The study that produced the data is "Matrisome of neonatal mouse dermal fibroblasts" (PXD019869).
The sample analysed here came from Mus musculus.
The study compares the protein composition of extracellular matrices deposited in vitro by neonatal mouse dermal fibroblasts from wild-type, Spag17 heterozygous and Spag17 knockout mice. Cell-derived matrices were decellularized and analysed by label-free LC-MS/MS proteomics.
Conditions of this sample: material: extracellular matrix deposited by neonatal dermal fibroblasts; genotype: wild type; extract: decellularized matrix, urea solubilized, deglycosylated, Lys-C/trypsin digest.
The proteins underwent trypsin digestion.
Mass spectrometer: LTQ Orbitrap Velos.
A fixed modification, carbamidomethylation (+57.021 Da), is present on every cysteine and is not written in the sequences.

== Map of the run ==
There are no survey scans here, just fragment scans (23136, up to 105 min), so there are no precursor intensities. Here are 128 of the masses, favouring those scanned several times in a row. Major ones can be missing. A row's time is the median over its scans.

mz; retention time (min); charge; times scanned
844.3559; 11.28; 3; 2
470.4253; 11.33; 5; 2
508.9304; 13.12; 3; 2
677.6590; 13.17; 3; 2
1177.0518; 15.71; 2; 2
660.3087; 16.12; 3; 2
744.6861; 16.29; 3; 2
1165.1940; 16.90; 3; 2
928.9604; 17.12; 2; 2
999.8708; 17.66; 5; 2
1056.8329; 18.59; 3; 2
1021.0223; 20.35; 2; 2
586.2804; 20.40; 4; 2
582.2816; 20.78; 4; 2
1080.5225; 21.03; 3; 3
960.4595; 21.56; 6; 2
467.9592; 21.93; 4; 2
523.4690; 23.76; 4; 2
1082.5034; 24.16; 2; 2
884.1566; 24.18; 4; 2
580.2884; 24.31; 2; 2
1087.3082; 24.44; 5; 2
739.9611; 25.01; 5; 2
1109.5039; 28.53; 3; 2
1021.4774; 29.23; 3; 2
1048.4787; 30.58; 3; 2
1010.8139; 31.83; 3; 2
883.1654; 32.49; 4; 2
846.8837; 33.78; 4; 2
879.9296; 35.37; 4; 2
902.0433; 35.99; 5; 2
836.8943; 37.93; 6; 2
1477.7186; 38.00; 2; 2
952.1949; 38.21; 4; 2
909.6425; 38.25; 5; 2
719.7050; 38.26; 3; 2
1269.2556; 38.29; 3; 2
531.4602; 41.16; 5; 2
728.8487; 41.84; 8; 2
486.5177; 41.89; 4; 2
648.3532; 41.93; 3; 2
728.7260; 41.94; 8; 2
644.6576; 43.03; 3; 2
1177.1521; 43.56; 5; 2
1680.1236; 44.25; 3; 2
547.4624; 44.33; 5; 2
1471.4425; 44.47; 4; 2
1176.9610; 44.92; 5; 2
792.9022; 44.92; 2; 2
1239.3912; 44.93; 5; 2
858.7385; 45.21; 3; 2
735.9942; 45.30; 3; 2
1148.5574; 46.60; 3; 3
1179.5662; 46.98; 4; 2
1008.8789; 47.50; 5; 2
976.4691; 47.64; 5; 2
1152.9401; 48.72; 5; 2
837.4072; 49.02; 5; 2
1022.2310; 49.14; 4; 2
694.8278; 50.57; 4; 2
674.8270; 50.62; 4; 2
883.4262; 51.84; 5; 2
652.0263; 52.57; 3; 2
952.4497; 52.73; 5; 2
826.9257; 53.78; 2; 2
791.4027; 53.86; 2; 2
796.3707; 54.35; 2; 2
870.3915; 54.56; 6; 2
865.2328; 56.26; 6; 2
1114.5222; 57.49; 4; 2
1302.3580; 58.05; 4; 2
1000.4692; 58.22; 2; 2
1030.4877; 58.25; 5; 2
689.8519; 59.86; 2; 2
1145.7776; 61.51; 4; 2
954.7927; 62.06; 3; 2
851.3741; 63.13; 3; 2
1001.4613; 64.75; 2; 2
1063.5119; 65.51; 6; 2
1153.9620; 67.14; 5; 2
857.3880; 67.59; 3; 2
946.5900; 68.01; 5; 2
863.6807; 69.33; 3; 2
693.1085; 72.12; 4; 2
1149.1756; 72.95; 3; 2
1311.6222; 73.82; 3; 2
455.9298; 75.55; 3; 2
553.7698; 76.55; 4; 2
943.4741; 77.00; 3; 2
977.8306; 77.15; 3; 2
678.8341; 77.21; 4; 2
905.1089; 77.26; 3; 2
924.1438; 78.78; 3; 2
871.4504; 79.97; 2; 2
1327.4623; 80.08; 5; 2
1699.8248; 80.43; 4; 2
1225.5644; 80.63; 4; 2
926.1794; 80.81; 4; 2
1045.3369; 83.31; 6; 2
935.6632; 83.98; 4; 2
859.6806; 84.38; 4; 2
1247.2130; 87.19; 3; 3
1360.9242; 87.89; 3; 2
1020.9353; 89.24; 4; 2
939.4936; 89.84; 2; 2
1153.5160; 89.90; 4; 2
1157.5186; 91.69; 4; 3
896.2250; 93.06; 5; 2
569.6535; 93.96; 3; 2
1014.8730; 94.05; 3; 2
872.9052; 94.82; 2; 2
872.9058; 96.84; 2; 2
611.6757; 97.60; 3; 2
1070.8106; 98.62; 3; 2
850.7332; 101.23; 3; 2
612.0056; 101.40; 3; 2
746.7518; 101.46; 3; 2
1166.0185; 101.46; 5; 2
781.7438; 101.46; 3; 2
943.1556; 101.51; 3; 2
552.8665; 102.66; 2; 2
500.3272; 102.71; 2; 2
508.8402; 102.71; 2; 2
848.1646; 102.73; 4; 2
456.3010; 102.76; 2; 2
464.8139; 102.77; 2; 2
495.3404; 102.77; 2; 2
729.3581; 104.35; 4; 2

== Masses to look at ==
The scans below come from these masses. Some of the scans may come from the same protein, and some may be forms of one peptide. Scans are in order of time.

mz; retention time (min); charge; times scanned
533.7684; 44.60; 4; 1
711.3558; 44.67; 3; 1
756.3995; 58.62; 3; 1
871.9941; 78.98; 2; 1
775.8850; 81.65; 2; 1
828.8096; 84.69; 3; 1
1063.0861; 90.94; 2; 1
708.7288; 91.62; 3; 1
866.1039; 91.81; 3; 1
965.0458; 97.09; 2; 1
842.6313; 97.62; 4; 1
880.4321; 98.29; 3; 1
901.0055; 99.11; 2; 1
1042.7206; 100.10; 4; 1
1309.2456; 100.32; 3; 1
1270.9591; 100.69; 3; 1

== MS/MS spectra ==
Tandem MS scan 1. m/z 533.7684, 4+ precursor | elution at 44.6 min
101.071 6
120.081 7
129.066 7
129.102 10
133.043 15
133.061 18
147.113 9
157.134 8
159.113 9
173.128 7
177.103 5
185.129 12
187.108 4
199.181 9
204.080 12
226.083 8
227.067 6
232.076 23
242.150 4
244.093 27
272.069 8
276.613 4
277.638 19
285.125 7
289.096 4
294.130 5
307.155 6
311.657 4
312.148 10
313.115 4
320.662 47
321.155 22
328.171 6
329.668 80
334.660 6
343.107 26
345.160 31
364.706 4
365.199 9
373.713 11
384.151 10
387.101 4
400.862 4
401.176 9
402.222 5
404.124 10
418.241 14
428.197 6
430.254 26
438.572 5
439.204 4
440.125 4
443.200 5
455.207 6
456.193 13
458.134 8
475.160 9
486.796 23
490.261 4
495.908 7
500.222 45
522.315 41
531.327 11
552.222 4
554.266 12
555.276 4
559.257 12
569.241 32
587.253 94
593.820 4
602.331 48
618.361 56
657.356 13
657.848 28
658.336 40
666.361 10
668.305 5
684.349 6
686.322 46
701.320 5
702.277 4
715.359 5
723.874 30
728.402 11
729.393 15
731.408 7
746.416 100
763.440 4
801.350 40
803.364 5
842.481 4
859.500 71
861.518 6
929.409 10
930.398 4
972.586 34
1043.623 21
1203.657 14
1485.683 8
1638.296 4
Peptide matches:
1. GNRGDSVDQCALIQSIRDK - 0.99
From: Collagen alpha-3(VI) chain (Col6a3, E9PWQ3)
Peak assignments:
imm. Q 101.071
y1-H2O 129.102
imm. C(cam) 133.043
y1 147.113
int AL-CO 157.134
int SV-CO 159.113
int AL 185.129
int SV 187.108
int CA-CO 204.080
int CA 232.076
int IQ 242.150
int DQ 244.093
b6-H2O++ 285.125
int QC 289.096
b6++ 294.130
b3 328.171
b7-H2O++ 334.660
int CAL 345.160
y6-H2O++ 364.706
y6-NH3++ 365.199
y6++ 373.713
b8++ 401.176
int DQC 404.124
y3 418.241
y7++ 430.254
int NRGD 443.200
int DQCA 475.160
y8++ 486.796
b5 500.222
y9++ 522.315
y4 531.327
a6 559.257
b6-H2O 569.241
b6 587.253
y10-NH3++ 593.820
y10++ 602.331
y5 618.361
y11-H2O++ 657.356
y11-NH3++ 657.848
y11++ 666.361
b7 686.322
y12-NH3++ 715.359
y12++ 723.874
y6-H2O 728.402
y6-NH3 729.393
y6 746.416
b8 801.350
y7-NH3 842.481
y7 859.500
b9 929.409
y8 972.586
y9 1043.623
y10 1203.657

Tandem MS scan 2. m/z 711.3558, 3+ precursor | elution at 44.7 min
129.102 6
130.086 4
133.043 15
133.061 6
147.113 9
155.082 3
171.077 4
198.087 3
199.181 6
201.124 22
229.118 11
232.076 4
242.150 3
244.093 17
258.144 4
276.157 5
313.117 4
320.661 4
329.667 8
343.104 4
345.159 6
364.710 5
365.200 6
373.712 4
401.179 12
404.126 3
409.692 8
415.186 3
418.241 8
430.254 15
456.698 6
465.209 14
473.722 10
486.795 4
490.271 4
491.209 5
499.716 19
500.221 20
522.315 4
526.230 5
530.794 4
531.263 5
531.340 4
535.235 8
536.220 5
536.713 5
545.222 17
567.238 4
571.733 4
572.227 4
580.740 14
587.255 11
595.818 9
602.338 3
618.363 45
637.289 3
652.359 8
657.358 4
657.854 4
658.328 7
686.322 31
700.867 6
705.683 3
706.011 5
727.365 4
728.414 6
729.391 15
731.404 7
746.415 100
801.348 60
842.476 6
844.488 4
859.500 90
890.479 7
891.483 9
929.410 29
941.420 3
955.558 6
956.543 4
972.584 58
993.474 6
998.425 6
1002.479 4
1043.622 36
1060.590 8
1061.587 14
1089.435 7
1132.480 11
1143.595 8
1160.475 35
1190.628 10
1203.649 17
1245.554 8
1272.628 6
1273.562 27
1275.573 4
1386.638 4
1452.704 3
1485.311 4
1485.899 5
The same neutral mass as scan 1, at another charge and at about the same time. Shared peaks include scan 1's y6++, y7, y7++, y8, y8++, y9, y9++ and y10.
Peptide matches:
1. GNRGDSVDQCALIQSIRDK - 0.99
From: Collagen alpha-3(VI) chain (Col6a3, E9PWQ3)
Peak assignments:
y1-H2O 129.102
y1-NH3 130.086
imm. C(cam) 133.043
y1 147.113
int SI 201.124
int CA 232.076
int IQ 242.150
int DQ 244.093
int CAL 345.159
y6-H2O++ 364.710
y6-NH3++ 365.200
y6++ 373.712
b8++ 401.179
int DQC 404.126
y3 418.241
y7++ 430.254
b9-NH3++ 456.698
b9++ 465.209
y8++ 486.795
b5 500.221
y9++ 522.315
b10-H2O++ 536.220
b10-NH3++ 536.713
b10++ 545.222
b11-H2O++ 571.733
b11-NH3++ 572.227
b11++ 580.740
b6 587.255
y5 618.363
b12++ 637.289
y11-H2O++ 657.358
y11-H2O++ iso1 657.854
a7 658.328
b7 686.322
precursor-NH3+++ 705.683
y6-NH3 729.391
y6 746.415
b8 801.348
y7-NH3 842.476
y7 859.500
b9 929.410
y8-NH3 955.558
y8 972.584
b18++ 993.474
y9 1043.622
b10 1089.435
a11 1132.480
b11 1160.475
y10 1203.649
b12 1273.562
b13 1386.638

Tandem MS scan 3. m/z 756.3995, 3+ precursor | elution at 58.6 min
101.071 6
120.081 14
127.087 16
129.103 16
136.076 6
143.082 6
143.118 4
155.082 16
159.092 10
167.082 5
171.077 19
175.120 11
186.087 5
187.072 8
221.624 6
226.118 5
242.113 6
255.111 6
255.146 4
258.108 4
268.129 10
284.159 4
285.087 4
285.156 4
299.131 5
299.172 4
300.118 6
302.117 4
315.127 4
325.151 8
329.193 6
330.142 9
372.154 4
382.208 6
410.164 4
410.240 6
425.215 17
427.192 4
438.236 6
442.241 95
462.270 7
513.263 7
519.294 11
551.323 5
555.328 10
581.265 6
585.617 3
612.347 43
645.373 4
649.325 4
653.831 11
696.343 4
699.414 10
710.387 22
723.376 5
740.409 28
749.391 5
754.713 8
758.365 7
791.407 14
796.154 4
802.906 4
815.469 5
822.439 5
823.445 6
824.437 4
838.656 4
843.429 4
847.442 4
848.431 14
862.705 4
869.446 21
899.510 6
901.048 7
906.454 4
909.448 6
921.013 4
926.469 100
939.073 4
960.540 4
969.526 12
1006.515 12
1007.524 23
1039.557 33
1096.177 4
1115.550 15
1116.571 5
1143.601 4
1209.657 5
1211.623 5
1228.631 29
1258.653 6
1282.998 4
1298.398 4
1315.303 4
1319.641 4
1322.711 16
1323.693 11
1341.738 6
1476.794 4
Peptide matches:
1. GSQGPPGPIGPP(+15.99)GLIGEQGIP(+15.99)GPR - 0.90
From: Collagen alpha-3(VI) chain (Col6a3, E9PWQ3)
Peak assignments:
imm. Q 101.071
int GP-CO 127.087
int P(+15.99)G-CO 143.082
int GP 155.082
int P(+15.99)G 171.077
y1 175.120
int QG 186.087
int GE 187.072
y4++ 221.624
b3-H2O 255.111
y2-NH3 255.146
int EQ 258.108
int GPP(+15.99) 268.129
int P(+15.99)GL 284.159
int QGI 299.172
int GPP(+15.99)G 325.151
y3 329.193
b4 330.142
int GEQG 372.154
b5-NH3 410.164
y4-NH3 425.215
b5 427.192
y4 442.241
int PPGPI 462.270
int PPGPIG 519.294
int PP(+15.99)GLIG 551.323
y5 555.328
b7 581.265
y6 612.347
y14++ 710.387
y7-NH3 723.376
y7 740.409
b9 791.407
b10 848.431
y8 869.446
y9-NH3 909.448
y19++ 921.013
y9 926.469
y20++ 969.526
y10 1039.557
b13 1115.550
y12 1209.657
b14-NH3 1211.623
b14 1228.631
y13 1322.711
b15-H2O 1323.693
b15 1341.738
y15 1476.794

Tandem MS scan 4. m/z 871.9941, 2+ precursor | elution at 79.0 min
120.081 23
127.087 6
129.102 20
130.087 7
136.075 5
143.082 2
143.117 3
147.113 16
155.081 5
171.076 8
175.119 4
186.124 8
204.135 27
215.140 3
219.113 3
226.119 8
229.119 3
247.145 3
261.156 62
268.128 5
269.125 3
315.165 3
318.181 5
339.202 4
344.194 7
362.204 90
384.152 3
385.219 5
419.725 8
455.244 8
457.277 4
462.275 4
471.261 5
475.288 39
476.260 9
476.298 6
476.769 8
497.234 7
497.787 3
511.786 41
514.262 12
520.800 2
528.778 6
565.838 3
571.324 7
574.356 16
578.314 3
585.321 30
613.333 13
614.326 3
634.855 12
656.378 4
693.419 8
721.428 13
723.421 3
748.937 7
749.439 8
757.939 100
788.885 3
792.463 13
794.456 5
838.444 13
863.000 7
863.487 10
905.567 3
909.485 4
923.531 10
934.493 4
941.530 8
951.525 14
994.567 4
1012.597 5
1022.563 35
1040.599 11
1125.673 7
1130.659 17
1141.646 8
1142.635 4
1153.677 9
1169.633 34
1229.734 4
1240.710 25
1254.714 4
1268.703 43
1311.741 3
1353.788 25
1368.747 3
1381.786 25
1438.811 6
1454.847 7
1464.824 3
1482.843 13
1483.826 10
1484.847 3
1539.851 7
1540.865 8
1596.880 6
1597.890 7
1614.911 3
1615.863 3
Peptide matches:
1. LDERVPQIAFVITGGK - 0.99
From: Collagen alpha-3(VI) chain (Col6a3, E9PWQ3)
Peak assignments:
imm. F 120.081
y1-H2O 129.102
y1-NH3 130.087
y1 147.113
y2-H2O 186.124
y2 204.135
int IT 215.140
int AF 219.113
int PQ 226.119
b2 229.119
int FV 247.145
y3 261.156
int AFV 318.181
int PQI 339.202
y4-H2O 344.194
y4 362.204
int ERV 385.219
y5-H2O 457.277
y5 475.288
b4-NH3 497.234
b9++ 511.786
b4 514.262
y11++ 565.838
y6 574.356
b10++ 585.321
b5 613.333
b11++ 634.855
int PQIAFV 656.378
y13++ 693.419
y7 721.428
y14-H2O++ 748.937
y14-H2O++ iso1 749.439
y14++ 757.939
y8 792.463
b7 838.444
precursor-NH3++ 863.487
a8 923.531
b8-NH3 934.493
b8 951.525
a9 994.567
b9 1022.563
y11 1130.659
b10 1169.633
y12 1229.734
a11 1240.710
b11 1268.703
a12 1353.788
b12 1381.786
a13 1454.847
b13-H2O 1464.824
b13 1482.843
b14 1539.851
b14 iso1 1540.865
b15 1596.880
b15 iso1 1597.890

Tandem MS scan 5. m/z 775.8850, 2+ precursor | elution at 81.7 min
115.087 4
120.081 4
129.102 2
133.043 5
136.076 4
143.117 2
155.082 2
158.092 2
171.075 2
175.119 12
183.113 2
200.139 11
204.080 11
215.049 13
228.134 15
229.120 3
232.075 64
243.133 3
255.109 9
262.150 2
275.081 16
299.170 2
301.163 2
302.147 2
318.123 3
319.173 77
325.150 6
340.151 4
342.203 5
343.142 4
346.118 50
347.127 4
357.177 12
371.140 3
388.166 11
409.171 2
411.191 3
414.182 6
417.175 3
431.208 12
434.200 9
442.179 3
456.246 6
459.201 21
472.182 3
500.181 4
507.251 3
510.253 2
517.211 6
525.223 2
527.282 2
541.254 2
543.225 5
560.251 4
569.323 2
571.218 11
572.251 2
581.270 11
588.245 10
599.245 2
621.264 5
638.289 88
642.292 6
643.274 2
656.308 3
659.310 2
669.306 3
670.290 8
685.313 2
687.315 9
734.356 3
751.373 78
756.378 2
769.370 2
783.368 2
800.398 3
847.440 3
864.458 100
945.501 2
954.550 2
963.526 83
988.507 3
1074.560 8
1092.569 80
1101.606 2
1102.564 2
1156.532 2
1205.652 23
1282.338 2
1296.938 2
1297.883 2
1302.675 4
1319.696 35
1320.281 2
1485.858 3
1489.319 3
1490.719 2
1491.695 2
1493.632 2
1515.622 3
Peptide matches:
1. ACNLEVILGFDGSR - 0.99
From: Collagen alpha-3(VI) chain (Col6a3, E9PWQ3)
Peak assignments:
imm. F 120.081
imm. C(cam) 133.043
y1-NH3 158.092
y1 175.119
int NL-CO 200.139
a2 204.080
int NL 228.134
int EV 229.120
b2 232.075
int LE 243.133
y2 262.150
int CN 275.081
y3-H2O 301.163
y3-NH3 302.147
a3 318.123
y3 319.173
int LEV 342.203
b3 346.118
int NLE 357.177
int CNL 388.166
y4-NH3 417.175
a4 431.208
y4 434.200
b4-NH3 442.179
int NLEV 456.246
b4 459.201
int CNLE 517.211
a5 560.251
b5-NH3 571.218
y5 581.270
b5 588.245
y6-NH3 621.264
y6 638.289
b6-H2O 669.306
b6-NH3 670.290
b6 687.315
y7 751.373
b7-NH3 783.368
b7 800.398
y8 864.458
y9 963.526
y10-H2O 1074.560
y10 1092.569
y11 1205.652
y12-NH3 1302.675
y12 1319.696

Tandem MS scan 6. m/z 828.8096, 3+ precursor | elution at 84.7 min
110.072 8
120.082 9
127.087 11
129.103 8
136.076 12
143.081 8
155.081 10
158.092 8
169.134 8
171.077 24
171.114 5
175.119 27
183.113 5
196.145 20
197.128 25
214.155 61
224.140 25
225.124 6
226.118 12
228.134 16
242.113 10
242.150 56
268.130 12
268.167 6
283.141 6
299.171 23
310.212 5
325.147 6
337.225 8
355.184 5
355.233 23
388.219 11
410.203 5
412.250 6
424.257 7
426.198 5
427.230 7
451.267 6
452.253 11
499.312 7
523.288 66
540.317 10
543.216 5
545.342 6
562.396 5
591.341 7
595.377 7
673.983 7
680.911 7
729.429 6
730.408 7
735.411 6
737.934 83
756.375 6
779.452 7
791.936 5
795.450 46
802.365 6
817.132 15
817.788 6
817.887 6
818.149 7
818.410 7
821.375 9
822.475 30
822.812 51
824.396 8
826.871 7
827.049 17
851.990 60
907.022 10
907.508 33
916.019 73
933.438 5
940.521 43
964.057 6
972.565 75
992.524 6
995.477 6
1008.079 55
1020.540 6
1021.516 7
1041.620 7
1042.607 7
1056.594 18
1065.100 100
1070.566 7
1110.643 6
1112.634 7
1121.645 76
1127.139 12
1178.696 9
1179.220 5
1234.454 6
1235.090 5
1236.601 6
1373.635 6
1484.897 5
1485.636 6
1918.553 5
Peptide matches:
1. QLINALQIN(+0.98)NTAVGHALVLPARR via the M+1 peak - 0.90
From: Collagen alpha-3(VI) chain (Col6a3, E9PWQ3)
Peak assignments:
imm. H 110.072
y1-NH3 158.092
int AV 171.114
y1 175.119
a2 214.155
b2-H2O 224.140
b2-NH3 225.124
int IN 228.134
b2 242.150
int INA 299.171
int VLP 310.212
b3-H2O 337.225
b3 355.233
int NALQ 427.230
b4-H2O 451.267
b4-NH3 452.253
y4 499.312
b5-NH3 523.288
b5 540.317
y10++ 545.342
y5-NH3 595.377
y13++ 680.911
y14-NH3++ 729.429
y14++ 737.934
y15++ 795.450
precursor-H2O+++ 822.475
precursor-NH3+++ 822.812
y16++ 851.990
y17-H2O++ 907.022
y17-NH3++ 907.508
y17++ 916.019
y18-NH3++ 964.057
y18++ 972.565
y19++ 1008.079
y20-NH3++ 1056.594
y20++ 1065.100
y21-H2O++ 1112.634
y21++ 1121.645

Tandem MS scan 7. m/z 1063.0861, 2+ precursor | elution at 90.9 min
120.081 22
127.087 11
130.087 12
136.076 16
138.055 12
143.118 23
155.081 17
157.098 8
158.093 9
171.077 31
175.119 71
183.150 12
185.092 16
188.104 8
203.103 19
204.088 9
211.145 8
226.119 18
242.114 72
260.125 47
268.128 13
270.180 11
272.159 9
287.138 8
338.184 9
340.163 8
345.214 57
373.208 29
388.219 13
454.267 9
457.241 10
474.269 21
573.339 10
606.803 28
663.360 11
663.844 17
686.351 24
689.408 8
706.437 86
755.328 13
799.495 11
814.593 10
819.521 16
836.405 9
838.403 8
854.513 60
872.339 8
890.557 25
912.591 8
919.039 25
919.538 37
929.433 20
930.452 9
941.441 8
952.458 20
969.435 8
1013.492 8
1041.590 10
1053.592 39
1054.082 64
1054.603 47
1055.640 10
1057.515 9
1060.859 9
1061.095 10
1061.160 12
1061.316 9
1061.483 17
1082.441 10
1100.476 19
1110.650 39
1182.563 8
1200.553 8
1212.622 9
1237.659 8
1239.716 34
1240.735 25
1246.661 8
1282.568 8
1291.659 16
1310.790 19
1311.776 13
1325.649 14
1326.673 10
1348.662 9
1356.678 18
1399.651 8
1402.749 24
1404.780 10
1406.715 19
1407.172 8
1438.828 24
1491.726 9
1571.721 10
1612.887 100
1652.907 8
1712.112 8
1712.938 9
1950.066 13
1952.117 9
Peptide matches:
1. ASEELRQAGAQALILVGLER via the M+1 peak - 0.80
2. ASEELRQAGAQ(+0.98)ALILVGLER - 0.10
Either deamidation, or the instrument picked a heavier isotope.
From: Collagen alpha-3(VI) chain (Col6a3, E9PWQ3)
Peak assignments (best match):
y1-NH3 158.093
y1 175.119
a3 260.125
int LVG 270.180
y2-NH3 287.138
y4-NH3 457.241
y4 474.269
y5 573.339
b12++ 606.803
b6 686.351
y7 799.495
y16++ 854.513
y8 912.591
y17++ 919.039
y17++ iso1 919.538
b10 1013.492
precursor-H2O++ 1053.592
precursor-NH3++ 1054.082
y13 1310.790
y14 1438.828
b19 1950.066

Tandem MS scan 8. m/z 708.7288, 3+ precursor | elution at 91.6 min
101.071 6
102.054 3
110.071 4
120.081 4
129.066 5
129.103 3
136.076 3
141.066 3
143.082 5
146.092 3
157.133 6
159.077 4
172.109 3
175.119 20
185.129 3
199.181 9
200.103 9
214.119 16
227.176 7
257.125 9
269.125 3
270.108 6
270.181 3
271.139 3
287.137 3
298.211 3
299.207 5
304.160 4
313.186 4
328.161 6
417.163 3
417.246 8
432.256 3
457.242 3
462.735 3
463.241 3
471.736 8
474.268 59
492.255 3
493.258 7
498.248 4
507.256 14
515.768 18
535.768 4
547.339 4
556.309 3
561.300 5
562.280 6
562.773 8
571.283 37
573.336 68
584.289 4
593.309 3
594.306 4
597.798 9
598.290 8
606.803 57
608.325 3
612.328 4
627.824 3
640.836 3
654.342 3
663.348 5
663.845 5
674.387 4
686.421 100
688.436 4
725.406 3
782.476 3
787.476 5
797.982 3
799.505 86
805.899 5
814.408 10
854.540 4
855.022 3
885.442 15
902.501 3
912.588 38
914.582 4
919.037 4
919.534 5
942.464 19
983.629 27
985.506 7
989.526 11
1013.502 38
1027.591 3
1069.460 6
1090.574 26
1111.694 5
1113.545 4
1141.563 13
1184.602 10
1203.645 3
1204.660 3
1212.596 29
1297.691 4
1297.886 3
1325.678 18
Peptide matches:
1. ASEELRQAGAQALILVGLER - 0.99
From: Collagen alpha-3(VI) chain (Col6a3, E9PWQ3)
Peak assignments:
imm. Q 101.071
imm. E 102.054
int AG 129.066
b2-H2O 141.066
int AL-CO 157.133
b2 159.077
int QA-CO 172.109
y1 175.119
int AL 185.129
int LI-CO 199.181
int QA 200.103
int LI 227.176
int QAG 257.125
b3-H2O 270.108
int LVG 270.181
int AQA 271.139
y2-NH3 287.137
int ALI 298.211
y2 304.160
int QAL 313.186
int QAGA 328.161
b4 417.163
y3 417.246
y4-NH3 457.242
b9-H2O++ 462.735
b9-H2O++ iso1 463.241
b9++ 471.736
y4 474.268
b10-H2O++ 498.248
b10++ 507.256
y10-H2O++ 547.339
y5-NH3 556.309
b11-H2O++ 562.280
b11-NH3++ 562.773
b11++ 571.283
y5 573.336
b12-H2O++ 597.798
b12-NH3++ 598.290
b12++ 606.803
b13-H2O++ 654.342
b13++ 663.348
b13++ iso1 663.845
y6 686.421
y7-NH3 782.476
y15++ 797.982
y7 799.505
b7 814.408
b8 885.442
b18-NH3++ 902.501
y8 912.588
y17++ 919.037
y17++ iso1 919.534
b9 942.464
y9 983.629
a10 985.506
b10 1013.502
y10 1111.694
b11 1141.563
a12 1184.602
b12 1212.596
a13 1297.691
b13 1325.678

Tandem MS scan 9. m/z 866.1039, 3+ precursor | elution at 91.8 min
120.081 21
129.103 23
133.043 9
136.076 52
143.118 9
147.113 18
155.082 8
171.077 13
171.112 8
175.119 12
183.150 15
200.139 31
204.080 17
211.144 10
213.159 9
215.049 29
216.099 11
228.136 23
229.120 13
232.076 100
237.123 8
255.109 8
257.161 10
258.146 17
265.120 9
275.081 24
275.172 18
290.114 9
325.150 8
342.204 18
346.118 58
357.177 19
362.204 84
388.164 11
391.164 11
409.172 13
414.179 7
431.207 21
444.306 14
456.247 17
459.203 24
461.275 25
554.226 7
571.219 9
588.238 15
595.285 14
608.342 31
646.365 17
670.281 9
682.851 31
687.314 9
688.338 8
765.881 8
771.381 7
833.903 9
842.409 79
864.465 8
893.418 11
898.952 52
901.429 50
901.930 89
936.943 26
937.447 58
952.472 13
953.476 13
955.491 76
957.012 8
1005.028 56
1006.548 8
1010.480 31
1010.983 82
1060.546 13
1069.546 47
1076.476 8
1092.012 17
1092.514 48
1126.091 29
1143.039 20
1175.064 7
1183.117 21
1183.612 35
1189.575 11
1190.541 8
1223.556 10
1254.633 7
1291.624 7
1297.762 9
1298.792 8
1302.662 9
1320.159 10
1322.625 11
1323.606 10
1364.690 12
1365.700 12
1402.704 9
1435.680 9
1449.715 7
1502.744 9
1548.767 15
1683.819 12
Against scan 5, this peptide measures about 1045.53 Da heavier. Recurring here: scan 5's b2, b3, b4 and b6. Moved by the same mass: scan 5's y3 to 1364.690 (y12 here), y6 to 1683.819 (y15 here).
Peptide matches:
1. ACNLEVILGFDGSRDQNVFVSQK - 0.99
From: Collagen alpha-3(VI) chain (Col6a3, E9PWQ3)
Peak assignments:
imm. F 120.081
y1-H2O 129.103
imm. C(cam) 133.043
int LG-CO 143.118
y1 147.113
int LG 171.112
int NL-CO 200.139
a2 204.080
int VI 213.159
int SQ 216.099
int NL 228.136
int EV 229.120
b2 232.076
y2-H2O 257.161
y2-NH3 258.146
int CN 275.081
y2 275.172
int LEV 342.204
b3 346.118
int NLE 357.177
y3 362.204
int CNL 388.164
a4 431.207
int NLEV 456.247
b4 459.203
y4 461.275
b5-NH3 571.219
y5 608.342
b6-NH3 670.281
y12++ 682.851
b6 687.314
y15-NH3++ 833.903
y15++ 842.409
y16++ 898.952
b9-NH3 953.476
y17++ 955.491
y18++ 1005.028
y19-H2O++ 1060.546
y19++ 1069.546
y20++ 1126.091
y21++ 1183.117
y21++ iso1 1183.612
y12 1364.690
y12 iso1 1365.700
y15 1683.819

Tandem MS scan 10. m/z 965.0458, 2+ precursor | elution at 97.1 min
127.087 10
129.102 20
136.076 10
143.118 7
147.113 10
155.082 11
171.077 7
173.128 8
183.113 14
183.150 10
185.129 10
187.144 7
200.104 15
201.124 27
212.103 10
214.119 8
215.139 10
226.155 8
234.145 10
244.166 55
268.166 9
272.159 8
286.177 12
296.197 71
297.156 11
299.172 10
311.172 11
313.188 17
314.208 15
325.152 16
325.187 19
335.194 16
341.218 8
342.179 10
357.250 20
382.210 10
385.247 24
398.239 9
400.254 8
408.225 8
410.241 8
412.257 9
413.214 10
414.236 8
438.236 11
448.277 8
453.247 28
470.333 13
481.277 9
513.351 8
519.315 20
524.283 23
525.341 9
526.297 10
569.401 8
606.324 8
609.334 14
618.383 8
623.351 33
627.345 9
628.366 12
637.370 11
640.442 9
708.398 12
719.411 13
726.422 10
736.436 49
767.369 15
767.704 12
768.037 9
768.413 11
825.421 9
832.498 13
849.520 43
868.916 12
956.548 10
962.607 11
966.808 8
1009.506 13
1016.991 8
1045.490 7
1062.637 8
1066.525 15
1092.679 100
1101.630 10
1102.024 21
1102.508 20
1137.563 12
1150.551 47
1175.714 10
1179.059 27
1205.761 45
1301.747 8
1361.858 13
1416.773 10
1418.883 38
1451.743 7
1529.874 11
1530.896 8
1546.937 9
Peptide matches:
1. KSALLDSIQNLQVALTSK - 0.90
From: Collagen alpha-3(VI) chain (Col6a3, E9PWQ3)
Peak assignments:
y1-H2O 129.102
y1 147.113
y2 234.145
y3 335.194
b4 400.254
y4 448.277
y5 519.315
y6 618.383
b6 628.366
b9 956.548
y10 1101.630
y12 1301.747
y13 1416.773

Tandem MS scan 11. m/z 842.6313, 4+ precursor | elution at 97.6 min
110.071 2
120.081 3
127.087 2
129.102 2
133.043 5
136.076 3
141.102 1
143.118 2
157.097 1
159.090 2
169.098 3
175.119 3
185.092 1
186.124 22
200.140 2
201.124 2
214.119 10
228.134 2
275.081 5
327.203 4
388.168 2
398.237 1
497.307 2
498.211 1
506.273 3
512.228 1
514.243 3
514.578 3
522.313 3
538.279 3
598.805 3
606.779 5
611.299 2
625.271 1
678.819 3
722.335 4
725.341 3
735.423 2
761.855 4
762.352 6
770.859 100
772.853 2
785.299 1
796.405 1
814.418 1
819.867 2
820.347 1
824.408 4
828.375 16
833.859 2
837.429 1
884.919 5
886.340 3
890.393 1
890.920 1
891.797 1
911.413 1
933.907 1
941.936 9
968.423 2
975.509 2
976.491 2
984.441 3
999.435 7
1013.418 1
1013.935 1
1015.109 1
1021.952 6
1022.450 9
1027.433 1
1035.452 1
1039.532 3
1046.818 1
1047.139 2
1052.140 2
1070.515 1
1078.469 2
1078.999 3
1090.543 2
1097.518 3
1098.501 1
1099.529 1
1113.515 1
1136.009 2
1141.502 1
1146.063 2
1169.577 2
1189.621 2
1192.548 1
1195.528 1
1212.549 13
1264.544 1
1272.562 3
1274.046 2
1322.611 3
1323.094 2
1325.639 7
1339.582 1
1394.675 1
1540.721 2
Peptide matches:
1. NVLTCHVCLDICNIDPSCGFGSWRPSFR - 0.99
From: Collagen alpha-3(VI) chain (Col6a3, E9PWQ3)
Peak assignments:
imm. H 110.071
imm. F 120.081
imm. C(cam) 133.043
int PS-CO 157.097
imm. W 159.090
y1 175.119
int PS 185.092
a2 186.124
int NI-CO 200.140
b2 214.119
int NI 228.134
int CN 275.081
b3 327.203
int ICN 388.168
int TCHV 498.211
y4 506.273
int LTCH 512.228
y13+++ 514.243
y13+++ iso1 514.578
y10++ 598.805
b10++ 606.779
y11++ 678.819
y12++ 722.335
b6 725.341
y13-H2O++ 761.855
y13-NH3++ 762.352
y13++ 770.859
y14-NH3++ 819.867
b7 824.408
y14++ 828.375
y15++ 884.919
y16++ 941.936
b8 984.441
y17++ 1021.952
y17++ iso1 1022.450
y26+++ 1052.140
b9 1097.518
y19++ 1136.009
y20++ 1192.548
b10-NH3 1195.528
b10 1212.549
y21++ 1272.562
b11 1325.639
y13 1540.721

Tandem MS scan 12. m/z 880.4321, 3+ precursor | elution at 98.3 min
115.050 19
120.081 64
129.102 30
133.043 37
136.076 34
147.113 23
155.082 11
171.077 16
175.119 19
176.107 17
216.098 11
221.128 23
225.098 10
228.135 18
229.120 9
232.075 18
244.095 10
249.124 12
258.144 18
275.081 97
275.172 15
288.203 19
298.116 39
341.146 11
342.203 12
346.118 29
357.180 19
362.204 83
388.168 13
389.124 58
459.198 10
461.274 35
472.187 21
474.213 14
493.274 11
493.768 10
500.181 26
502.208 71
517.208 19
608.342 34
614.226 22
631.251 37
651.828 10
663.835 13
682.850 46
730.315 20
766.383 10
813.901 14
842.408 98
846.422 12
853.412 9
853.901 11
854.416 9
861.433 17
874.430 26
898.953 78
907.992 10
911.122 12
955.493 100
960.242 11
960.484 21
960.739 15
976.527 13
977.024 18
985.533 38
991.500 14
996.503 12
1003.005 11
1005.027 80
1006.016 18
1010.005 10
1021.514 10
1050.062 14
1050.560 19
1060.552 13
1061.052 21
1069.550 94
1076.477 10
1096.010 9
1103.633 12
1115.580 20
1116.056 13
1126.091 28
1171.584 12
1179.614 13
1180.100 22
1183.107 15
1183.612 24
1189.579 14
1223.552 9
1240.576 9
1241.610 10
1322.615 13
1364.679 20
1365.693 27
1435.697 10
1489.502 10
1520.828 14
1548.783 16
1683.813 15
Relative to scan 9, this peptide measures about 42.98 Da heavier. Shared peaks include that scan's y15, y15++, y16++, y17++, y18++, y19++, y20++ and y21++. Shifted by that mass: that scan's b6 to 730.315.
Peptide matches:
1. (+43.01)-ACNLEVILGFDGSRDQNVFVSQK - 0.85
From: Collagen alpha-3(VI) chain (Col6a3, E9PWQ3)
Peak assignments:
b1 115.050
imm. F 120.081
y1-H2O 129.102
imm. C(cam) 133.043
y1 147.113
int SQ 216.098
int NL 228.135
int EV 229.120
int DQ 244.095
y2-NH3 258.144
b2 275.081
y2 275.172
int LEV 342.203
int NLE 357.180
y3 362.204
int CNL 388.168
b3 389.124
y4 461.274
a4 474.213
b4 502.208
int CNLE 517.208
y5 608.342
b5-NH3 614.226
b5 631.251
y12++ 682.850
b6 730.315
y14++ 813.901
y15++ 842.408
precursor-H2O+++ 874.430
y16++ 898.953
y17++ 955.493
y18++ 1005.027
y19-H2O++ 1060.552
y19-H2O++ iso1 1061.052
y19++ 1069.550
y20++ 1126.091
y21++ 1183.107
y21++ iso1 1183.612
y15 1683.813

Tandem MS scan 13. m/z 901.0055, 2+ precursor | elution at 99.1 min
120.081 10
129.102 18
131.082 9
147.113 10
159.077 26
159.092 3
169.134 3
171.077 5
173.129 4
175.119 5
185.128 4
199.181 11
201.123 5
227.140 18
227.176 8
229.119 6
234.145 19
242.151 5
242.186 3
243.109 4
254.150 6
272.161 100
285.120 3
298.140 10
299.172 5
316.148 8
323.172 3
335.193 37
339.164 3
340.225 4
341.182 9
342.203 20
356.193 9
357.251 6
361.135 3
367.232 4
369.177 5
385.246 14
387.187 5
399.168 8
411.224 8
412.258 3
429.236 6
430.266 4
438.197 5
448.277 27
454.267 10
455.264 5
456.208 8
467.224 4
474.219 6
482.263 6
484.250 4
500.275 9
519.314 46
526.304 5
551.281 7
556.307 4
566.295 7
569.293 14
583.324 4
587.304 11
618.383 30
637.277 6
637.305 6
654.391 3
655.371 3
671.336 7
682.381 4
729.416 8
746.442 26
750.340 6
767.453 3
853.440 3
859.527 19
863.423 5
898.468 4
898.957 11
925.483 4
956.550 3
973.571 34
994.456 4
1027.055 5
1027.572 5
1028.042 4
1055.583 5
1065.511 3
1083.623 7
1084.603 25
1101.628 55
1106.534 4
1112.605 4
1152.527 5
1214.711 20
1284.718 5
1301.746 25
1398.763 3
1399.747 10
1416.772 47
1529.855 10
Against scan 10, the neutral mass is about 128.08 Da lighter. Shared peaks include that scan's y2, y3, y4, y5, y6, y10, y12 and y13. Moved by the same mass: scan 10's b6 to 500.275 (b5 here).
Peptide matches:
1. SALLDSIQNLQVALTSK - 0.99
From: Collagen alpha-3(VI) chain (Col6a3, E9PWQ3)
Peak assignments:
y1-H2O 129.102
a2 131.082
y1 147.113
b2 159.077
int SI-CO 173.129
int AL 185.128
int LL-CO 199.181
int SI 201.123
int LL 227.176
int LD 229.119
y2 234.145
int IQ 242.151
int QN 243.109
b3-H2O 254.150
b3 272.161
int LDS-H2O 298.140
int QVA 299.172
int LDS 316.148
y3 335.193
int LLD 342.203
int IQN 356.193
a4 357.251
b4-H2O 367.232
b4 385.246
int LQVA 412.258
int LLDS 429.236
y8++ 430.266
y4 448.277
int NLQV 455.264
b5-H2O 482.263
int QNLQ 484.250
b5 500.275
y5 519.314
b6-H2O 569.293
b6 587.304
y6 618.383
b7-H2O 682.381
y7-NH3 729.416
y7 746.442
y8 859.527
y9-NH3 956.550
y9 973.571
b10 1055.583
y10-H2O 1083.623
y10-NH3 1084.603
y10 1101.628
y11 1214.711
y12-NH3 1284.718
y12 1301.746
y13-H2O 1398.763
y13-NH3 1399.747
y13 1416.772
y14 1529.855

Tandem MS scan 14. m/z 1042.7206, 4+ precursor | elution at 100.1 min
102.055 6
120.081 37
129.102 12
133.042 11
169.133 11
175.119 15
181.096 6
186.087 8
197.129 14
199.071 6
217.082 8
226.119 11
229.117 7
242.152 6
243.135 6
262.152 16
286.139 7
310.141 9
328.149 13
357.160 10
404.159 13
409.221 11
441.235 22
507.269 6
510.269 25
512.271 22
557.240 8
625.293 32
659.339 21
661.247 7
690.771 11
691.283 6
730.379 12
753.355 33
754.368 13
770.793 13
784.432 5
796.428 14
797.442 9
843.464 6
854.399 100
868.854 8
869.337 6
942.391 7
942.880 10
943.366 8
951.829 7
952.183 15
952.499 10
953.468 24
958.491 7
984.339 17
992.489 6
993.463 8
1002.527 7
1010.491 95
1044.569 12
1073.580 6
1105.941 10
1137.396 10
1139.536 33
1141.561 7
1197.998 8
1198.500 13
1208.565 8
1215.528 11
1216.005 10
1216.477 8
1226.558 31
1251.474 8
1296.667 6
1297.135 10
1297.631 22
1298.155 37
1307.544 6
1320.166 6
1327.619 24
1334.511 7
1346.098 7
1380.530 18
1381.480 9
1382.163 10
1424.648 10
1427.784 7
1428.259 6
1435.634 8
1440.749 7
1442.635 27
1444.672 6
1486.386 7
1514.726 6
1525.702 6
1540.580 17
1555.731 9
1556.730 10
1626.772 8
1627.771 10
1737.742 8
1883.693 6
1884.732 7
Peptide matches:
1. DKCPCCYGPLECPVFPTELAFALDTSEGVTQDTFSR - 0.95
From: Collagen alpha-3(VI) chain (Col6a3, E9PWQ3)
Peak assignments:
imm. E 102.055
imm. F 120.081
imm. C(cam) 133.042
int PV-CO 169.133
y1 175.119
int PV 197.129
int DT-H2O 199.071
int DT 217.082
b2-H2O 226.119
int LD 229.117
int LE 243.135
y2 262.152
int EGV 286.139
int PTE-H2O 310.141
int PTE 328.149
int CPV 357.160
b3 404.159
y3 409.221
int PTEL 441.235
y4 510.269
int PTELA 512.271
y5 625.293
int PTELAF 659.339
b5 661.247
b11++ 690.771
y6 753.355
b12++ 770.793
y7 854.399
b14++ 868.854
b15++ 942.391
y8 953.468
b7 984.339
y9-H2O 992.489
y9-NH3 993.463
y9 1010.491
b18++ 1105.941
y10 1139.536
b20++ 1197.998
b20++ iso1 1198.500
y11-H2O 1208.565
y11 1226.558
b10 1251.474
y12 1327.619
b11 1380.530
y13-H2O 1424.648
y13 1442.635
b12 1540.580
y14 1555.731
y14 iso1 1556.730
y15 1626.772
y15 iso1 1627.771

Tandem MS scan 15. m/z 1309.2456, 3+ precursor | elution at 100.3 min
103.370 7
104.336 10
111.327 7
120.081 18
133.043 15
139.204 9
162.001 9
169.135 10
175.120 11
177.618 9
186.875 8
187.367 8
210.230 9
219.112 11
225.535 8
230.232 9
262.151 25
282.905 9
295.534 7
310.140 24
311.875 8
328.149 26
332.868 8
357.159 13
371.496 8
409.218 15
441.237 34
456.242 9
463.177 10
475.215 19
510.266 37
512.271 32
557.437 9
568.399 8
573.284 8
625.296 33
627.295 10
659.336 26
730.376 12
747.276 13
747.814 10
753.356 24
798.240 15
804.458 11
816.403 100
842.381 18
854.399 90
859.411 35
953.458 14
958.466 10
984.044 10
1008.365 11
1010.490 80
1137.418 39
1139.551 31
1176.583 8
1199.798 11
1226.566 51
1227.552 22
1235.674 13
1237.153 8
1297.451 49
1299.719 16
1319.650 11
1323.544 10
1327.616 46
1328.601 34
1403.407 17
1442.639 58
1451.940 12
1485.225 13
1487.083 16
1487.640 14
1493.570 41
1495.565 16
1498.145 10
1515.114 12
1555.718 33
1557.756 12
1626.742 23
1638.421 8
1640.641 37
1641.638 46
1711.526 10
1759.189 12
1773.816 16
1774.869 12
Peptide matches:
1. CPCCYGPLECPVFPTELAFALDTSEGVTQDTFSR via the M+1 peak - 0.99
From: Collagen alpha-3(VI) chain (Col6a3, E9PWQ3)
Peak assignments:
imm. F 120.081
a1 133.043
y1 175.120
int AF 219.112
y2 262.151
int PTE-H2O 310.140
int PTE 328.149
int CPV 357.159
y3 409.218
int PTEL 441.237
y4 510.266
int PTELA 512.271
y5 625.296
int PTELAF 659.336
y6 753.356
b6 798.240
y7 854.399
y8 953.458
b8 1008.365
y9 1010.490
b9 1137.418
y10 1139.551
y11 1226.566
b10 1297.451
y12 1327.616
y13 1442.639
b12 1493.570
y14 1555.718
y15 1626.742
b13 1640.641
b13 iso1 1641.638
y16 1773.816

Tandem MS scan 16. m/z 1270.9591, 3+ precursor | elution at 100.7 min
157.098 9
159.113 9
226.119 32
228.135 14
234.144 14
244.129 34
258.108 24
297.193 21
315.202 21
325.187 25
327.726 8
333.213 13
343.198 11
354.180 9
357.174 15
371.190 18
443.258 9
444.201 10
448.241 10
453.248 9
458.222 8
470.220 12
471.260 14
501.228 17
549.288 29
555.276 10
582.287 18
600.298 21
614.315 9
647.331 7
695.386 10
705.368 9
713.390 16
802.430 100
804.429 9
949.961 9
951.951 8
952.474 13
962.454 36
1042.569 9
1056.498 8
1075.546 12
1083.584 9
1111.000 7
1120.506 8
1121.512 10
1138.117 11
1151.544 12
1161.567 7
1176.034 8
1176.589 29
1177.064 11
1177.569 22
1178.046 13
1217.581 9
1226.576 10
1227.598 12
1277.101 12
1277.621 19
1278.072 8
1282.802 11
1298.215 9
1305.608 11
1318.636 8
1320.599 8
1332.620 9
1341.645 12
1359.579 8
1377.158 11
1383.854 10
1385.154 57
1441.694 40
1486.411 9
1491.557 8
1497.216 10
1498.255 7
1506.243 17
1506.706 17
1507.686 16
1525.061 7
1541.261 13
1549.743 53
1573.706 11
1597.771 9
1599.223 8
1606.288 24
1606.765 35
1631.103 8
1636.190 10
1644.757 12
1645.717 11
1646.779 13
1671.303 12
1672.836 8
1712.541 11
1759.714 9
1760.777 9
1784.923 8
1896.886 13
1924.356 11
Peptide matches:
1. VGSVQELSELSETVLETLHDAMHETLCPGVTDVSK - 0.99
From: Collagen alpha-3(VI) chain (Col6a3, E9PWQ3)
Peak assignments:
b2 157.098
b3-H2O 226.119
int VQ 228.135
y2 234.144
b3 244.129
int QE 258.108
y3-H2O 315.202
b4-H2O 325.187
y3 333.213
b4 343.198
int VQE 357.174
int QEL 371.190
a5 443.258
y4 448.241
b5-H2O 453.248
int QELS 458.222
b5 471.260
y5 549.288
b6-H2O 582.287
b6 600.298
b7-H2O 695.386
y7 705.368
b7 713.390
y8 802.430
y9 962.454
y10 1075.546
y20++ 1120.506
y11 1176.589
y21++ 1177.064
y21++ iso1 1177.569
y22-H2O++ 1217.581
y22++ 1226.576
y23++ 1277.101
y24-H2O++ 1332.620
y24++ 1341.645
y25++ 1385.154
y26++ 1441.694
y27-H2O++ 1497.216
y27++ 1506.243
y28++ 1549.743
y14 1573.706
y29-NH3++ 1597.771
y29++ 1606.288
y15 1644.757
y17 1896.886

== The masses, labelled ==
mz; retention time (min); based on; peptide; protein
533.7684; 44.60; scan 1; GNRGDSVDQCALIQSIRDK; Col6a3
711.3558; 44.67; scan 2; GNRGDSVDQCALIQSIRDK; Col6a3
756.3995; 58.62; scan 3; GSQGPPGPIGPP(+15.99)GLIGEQGIP(+15.99)GPR; Col6a3
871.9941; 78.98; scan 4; LDERVPQIAFVITGGK; Col6a3
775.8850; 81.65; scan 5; ACNLEVILGFDGSR; Col6a3
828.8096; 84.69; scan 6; QLINALQIN(+0.98)NTAVGHALVLPARR via the M+1 peak; Col6a3
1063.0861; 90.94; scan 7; ASEELRQAGAQALILVGLER via the M+1 peak (uncertain); Col6a3
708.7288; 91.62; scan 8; ASEELRQAGAQALILVGLER; Col6a3
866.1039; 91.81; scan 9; ACNLEVILGFDGSRDQNVFVSQK; Col6a3
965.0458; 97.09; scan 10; KSALLDSIQNLQVALTSK; Col6a3
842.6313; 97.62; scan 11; NVLTCHVCLDICNIDPSCGFGSWRPSFR; Col6a3
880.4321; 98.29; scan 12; (+43.01)-ACNLEVILGFDGSRDQNVFVSQK; Col6a3
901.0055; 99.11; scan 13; SALLDSIQNLQVALTSK; Col6a3
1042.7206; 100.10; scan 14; DKCPCCYGPLECPVFPTELAFALDTSEGVTQDTFSR; Col6a3
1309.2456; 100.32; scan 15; CPCCYGPLECPVFPTELAFALDTSEGVTQDTFSR via the M+1 peak; Col6a3
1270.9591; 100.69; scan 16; VGSVQELSELSETVLETLHDAMHETLCPGVTDVSK; Col6a3

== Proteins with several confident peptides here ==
- Scans 1, 2, 3, 4, 5, 6, 7, 8, 9, 10, 11, 12, 13, 14, 15 and 16: 13 peptides of Collagen alpha-3(VI) chain (Col6a3, E9PWQ3). These scans cover residues 1736-1751, 1796-1853, 1962-1981, 2225-2248, 2365-2417, 2463-2480, 2547-2569 and 2577-2604 of its 3284 residues.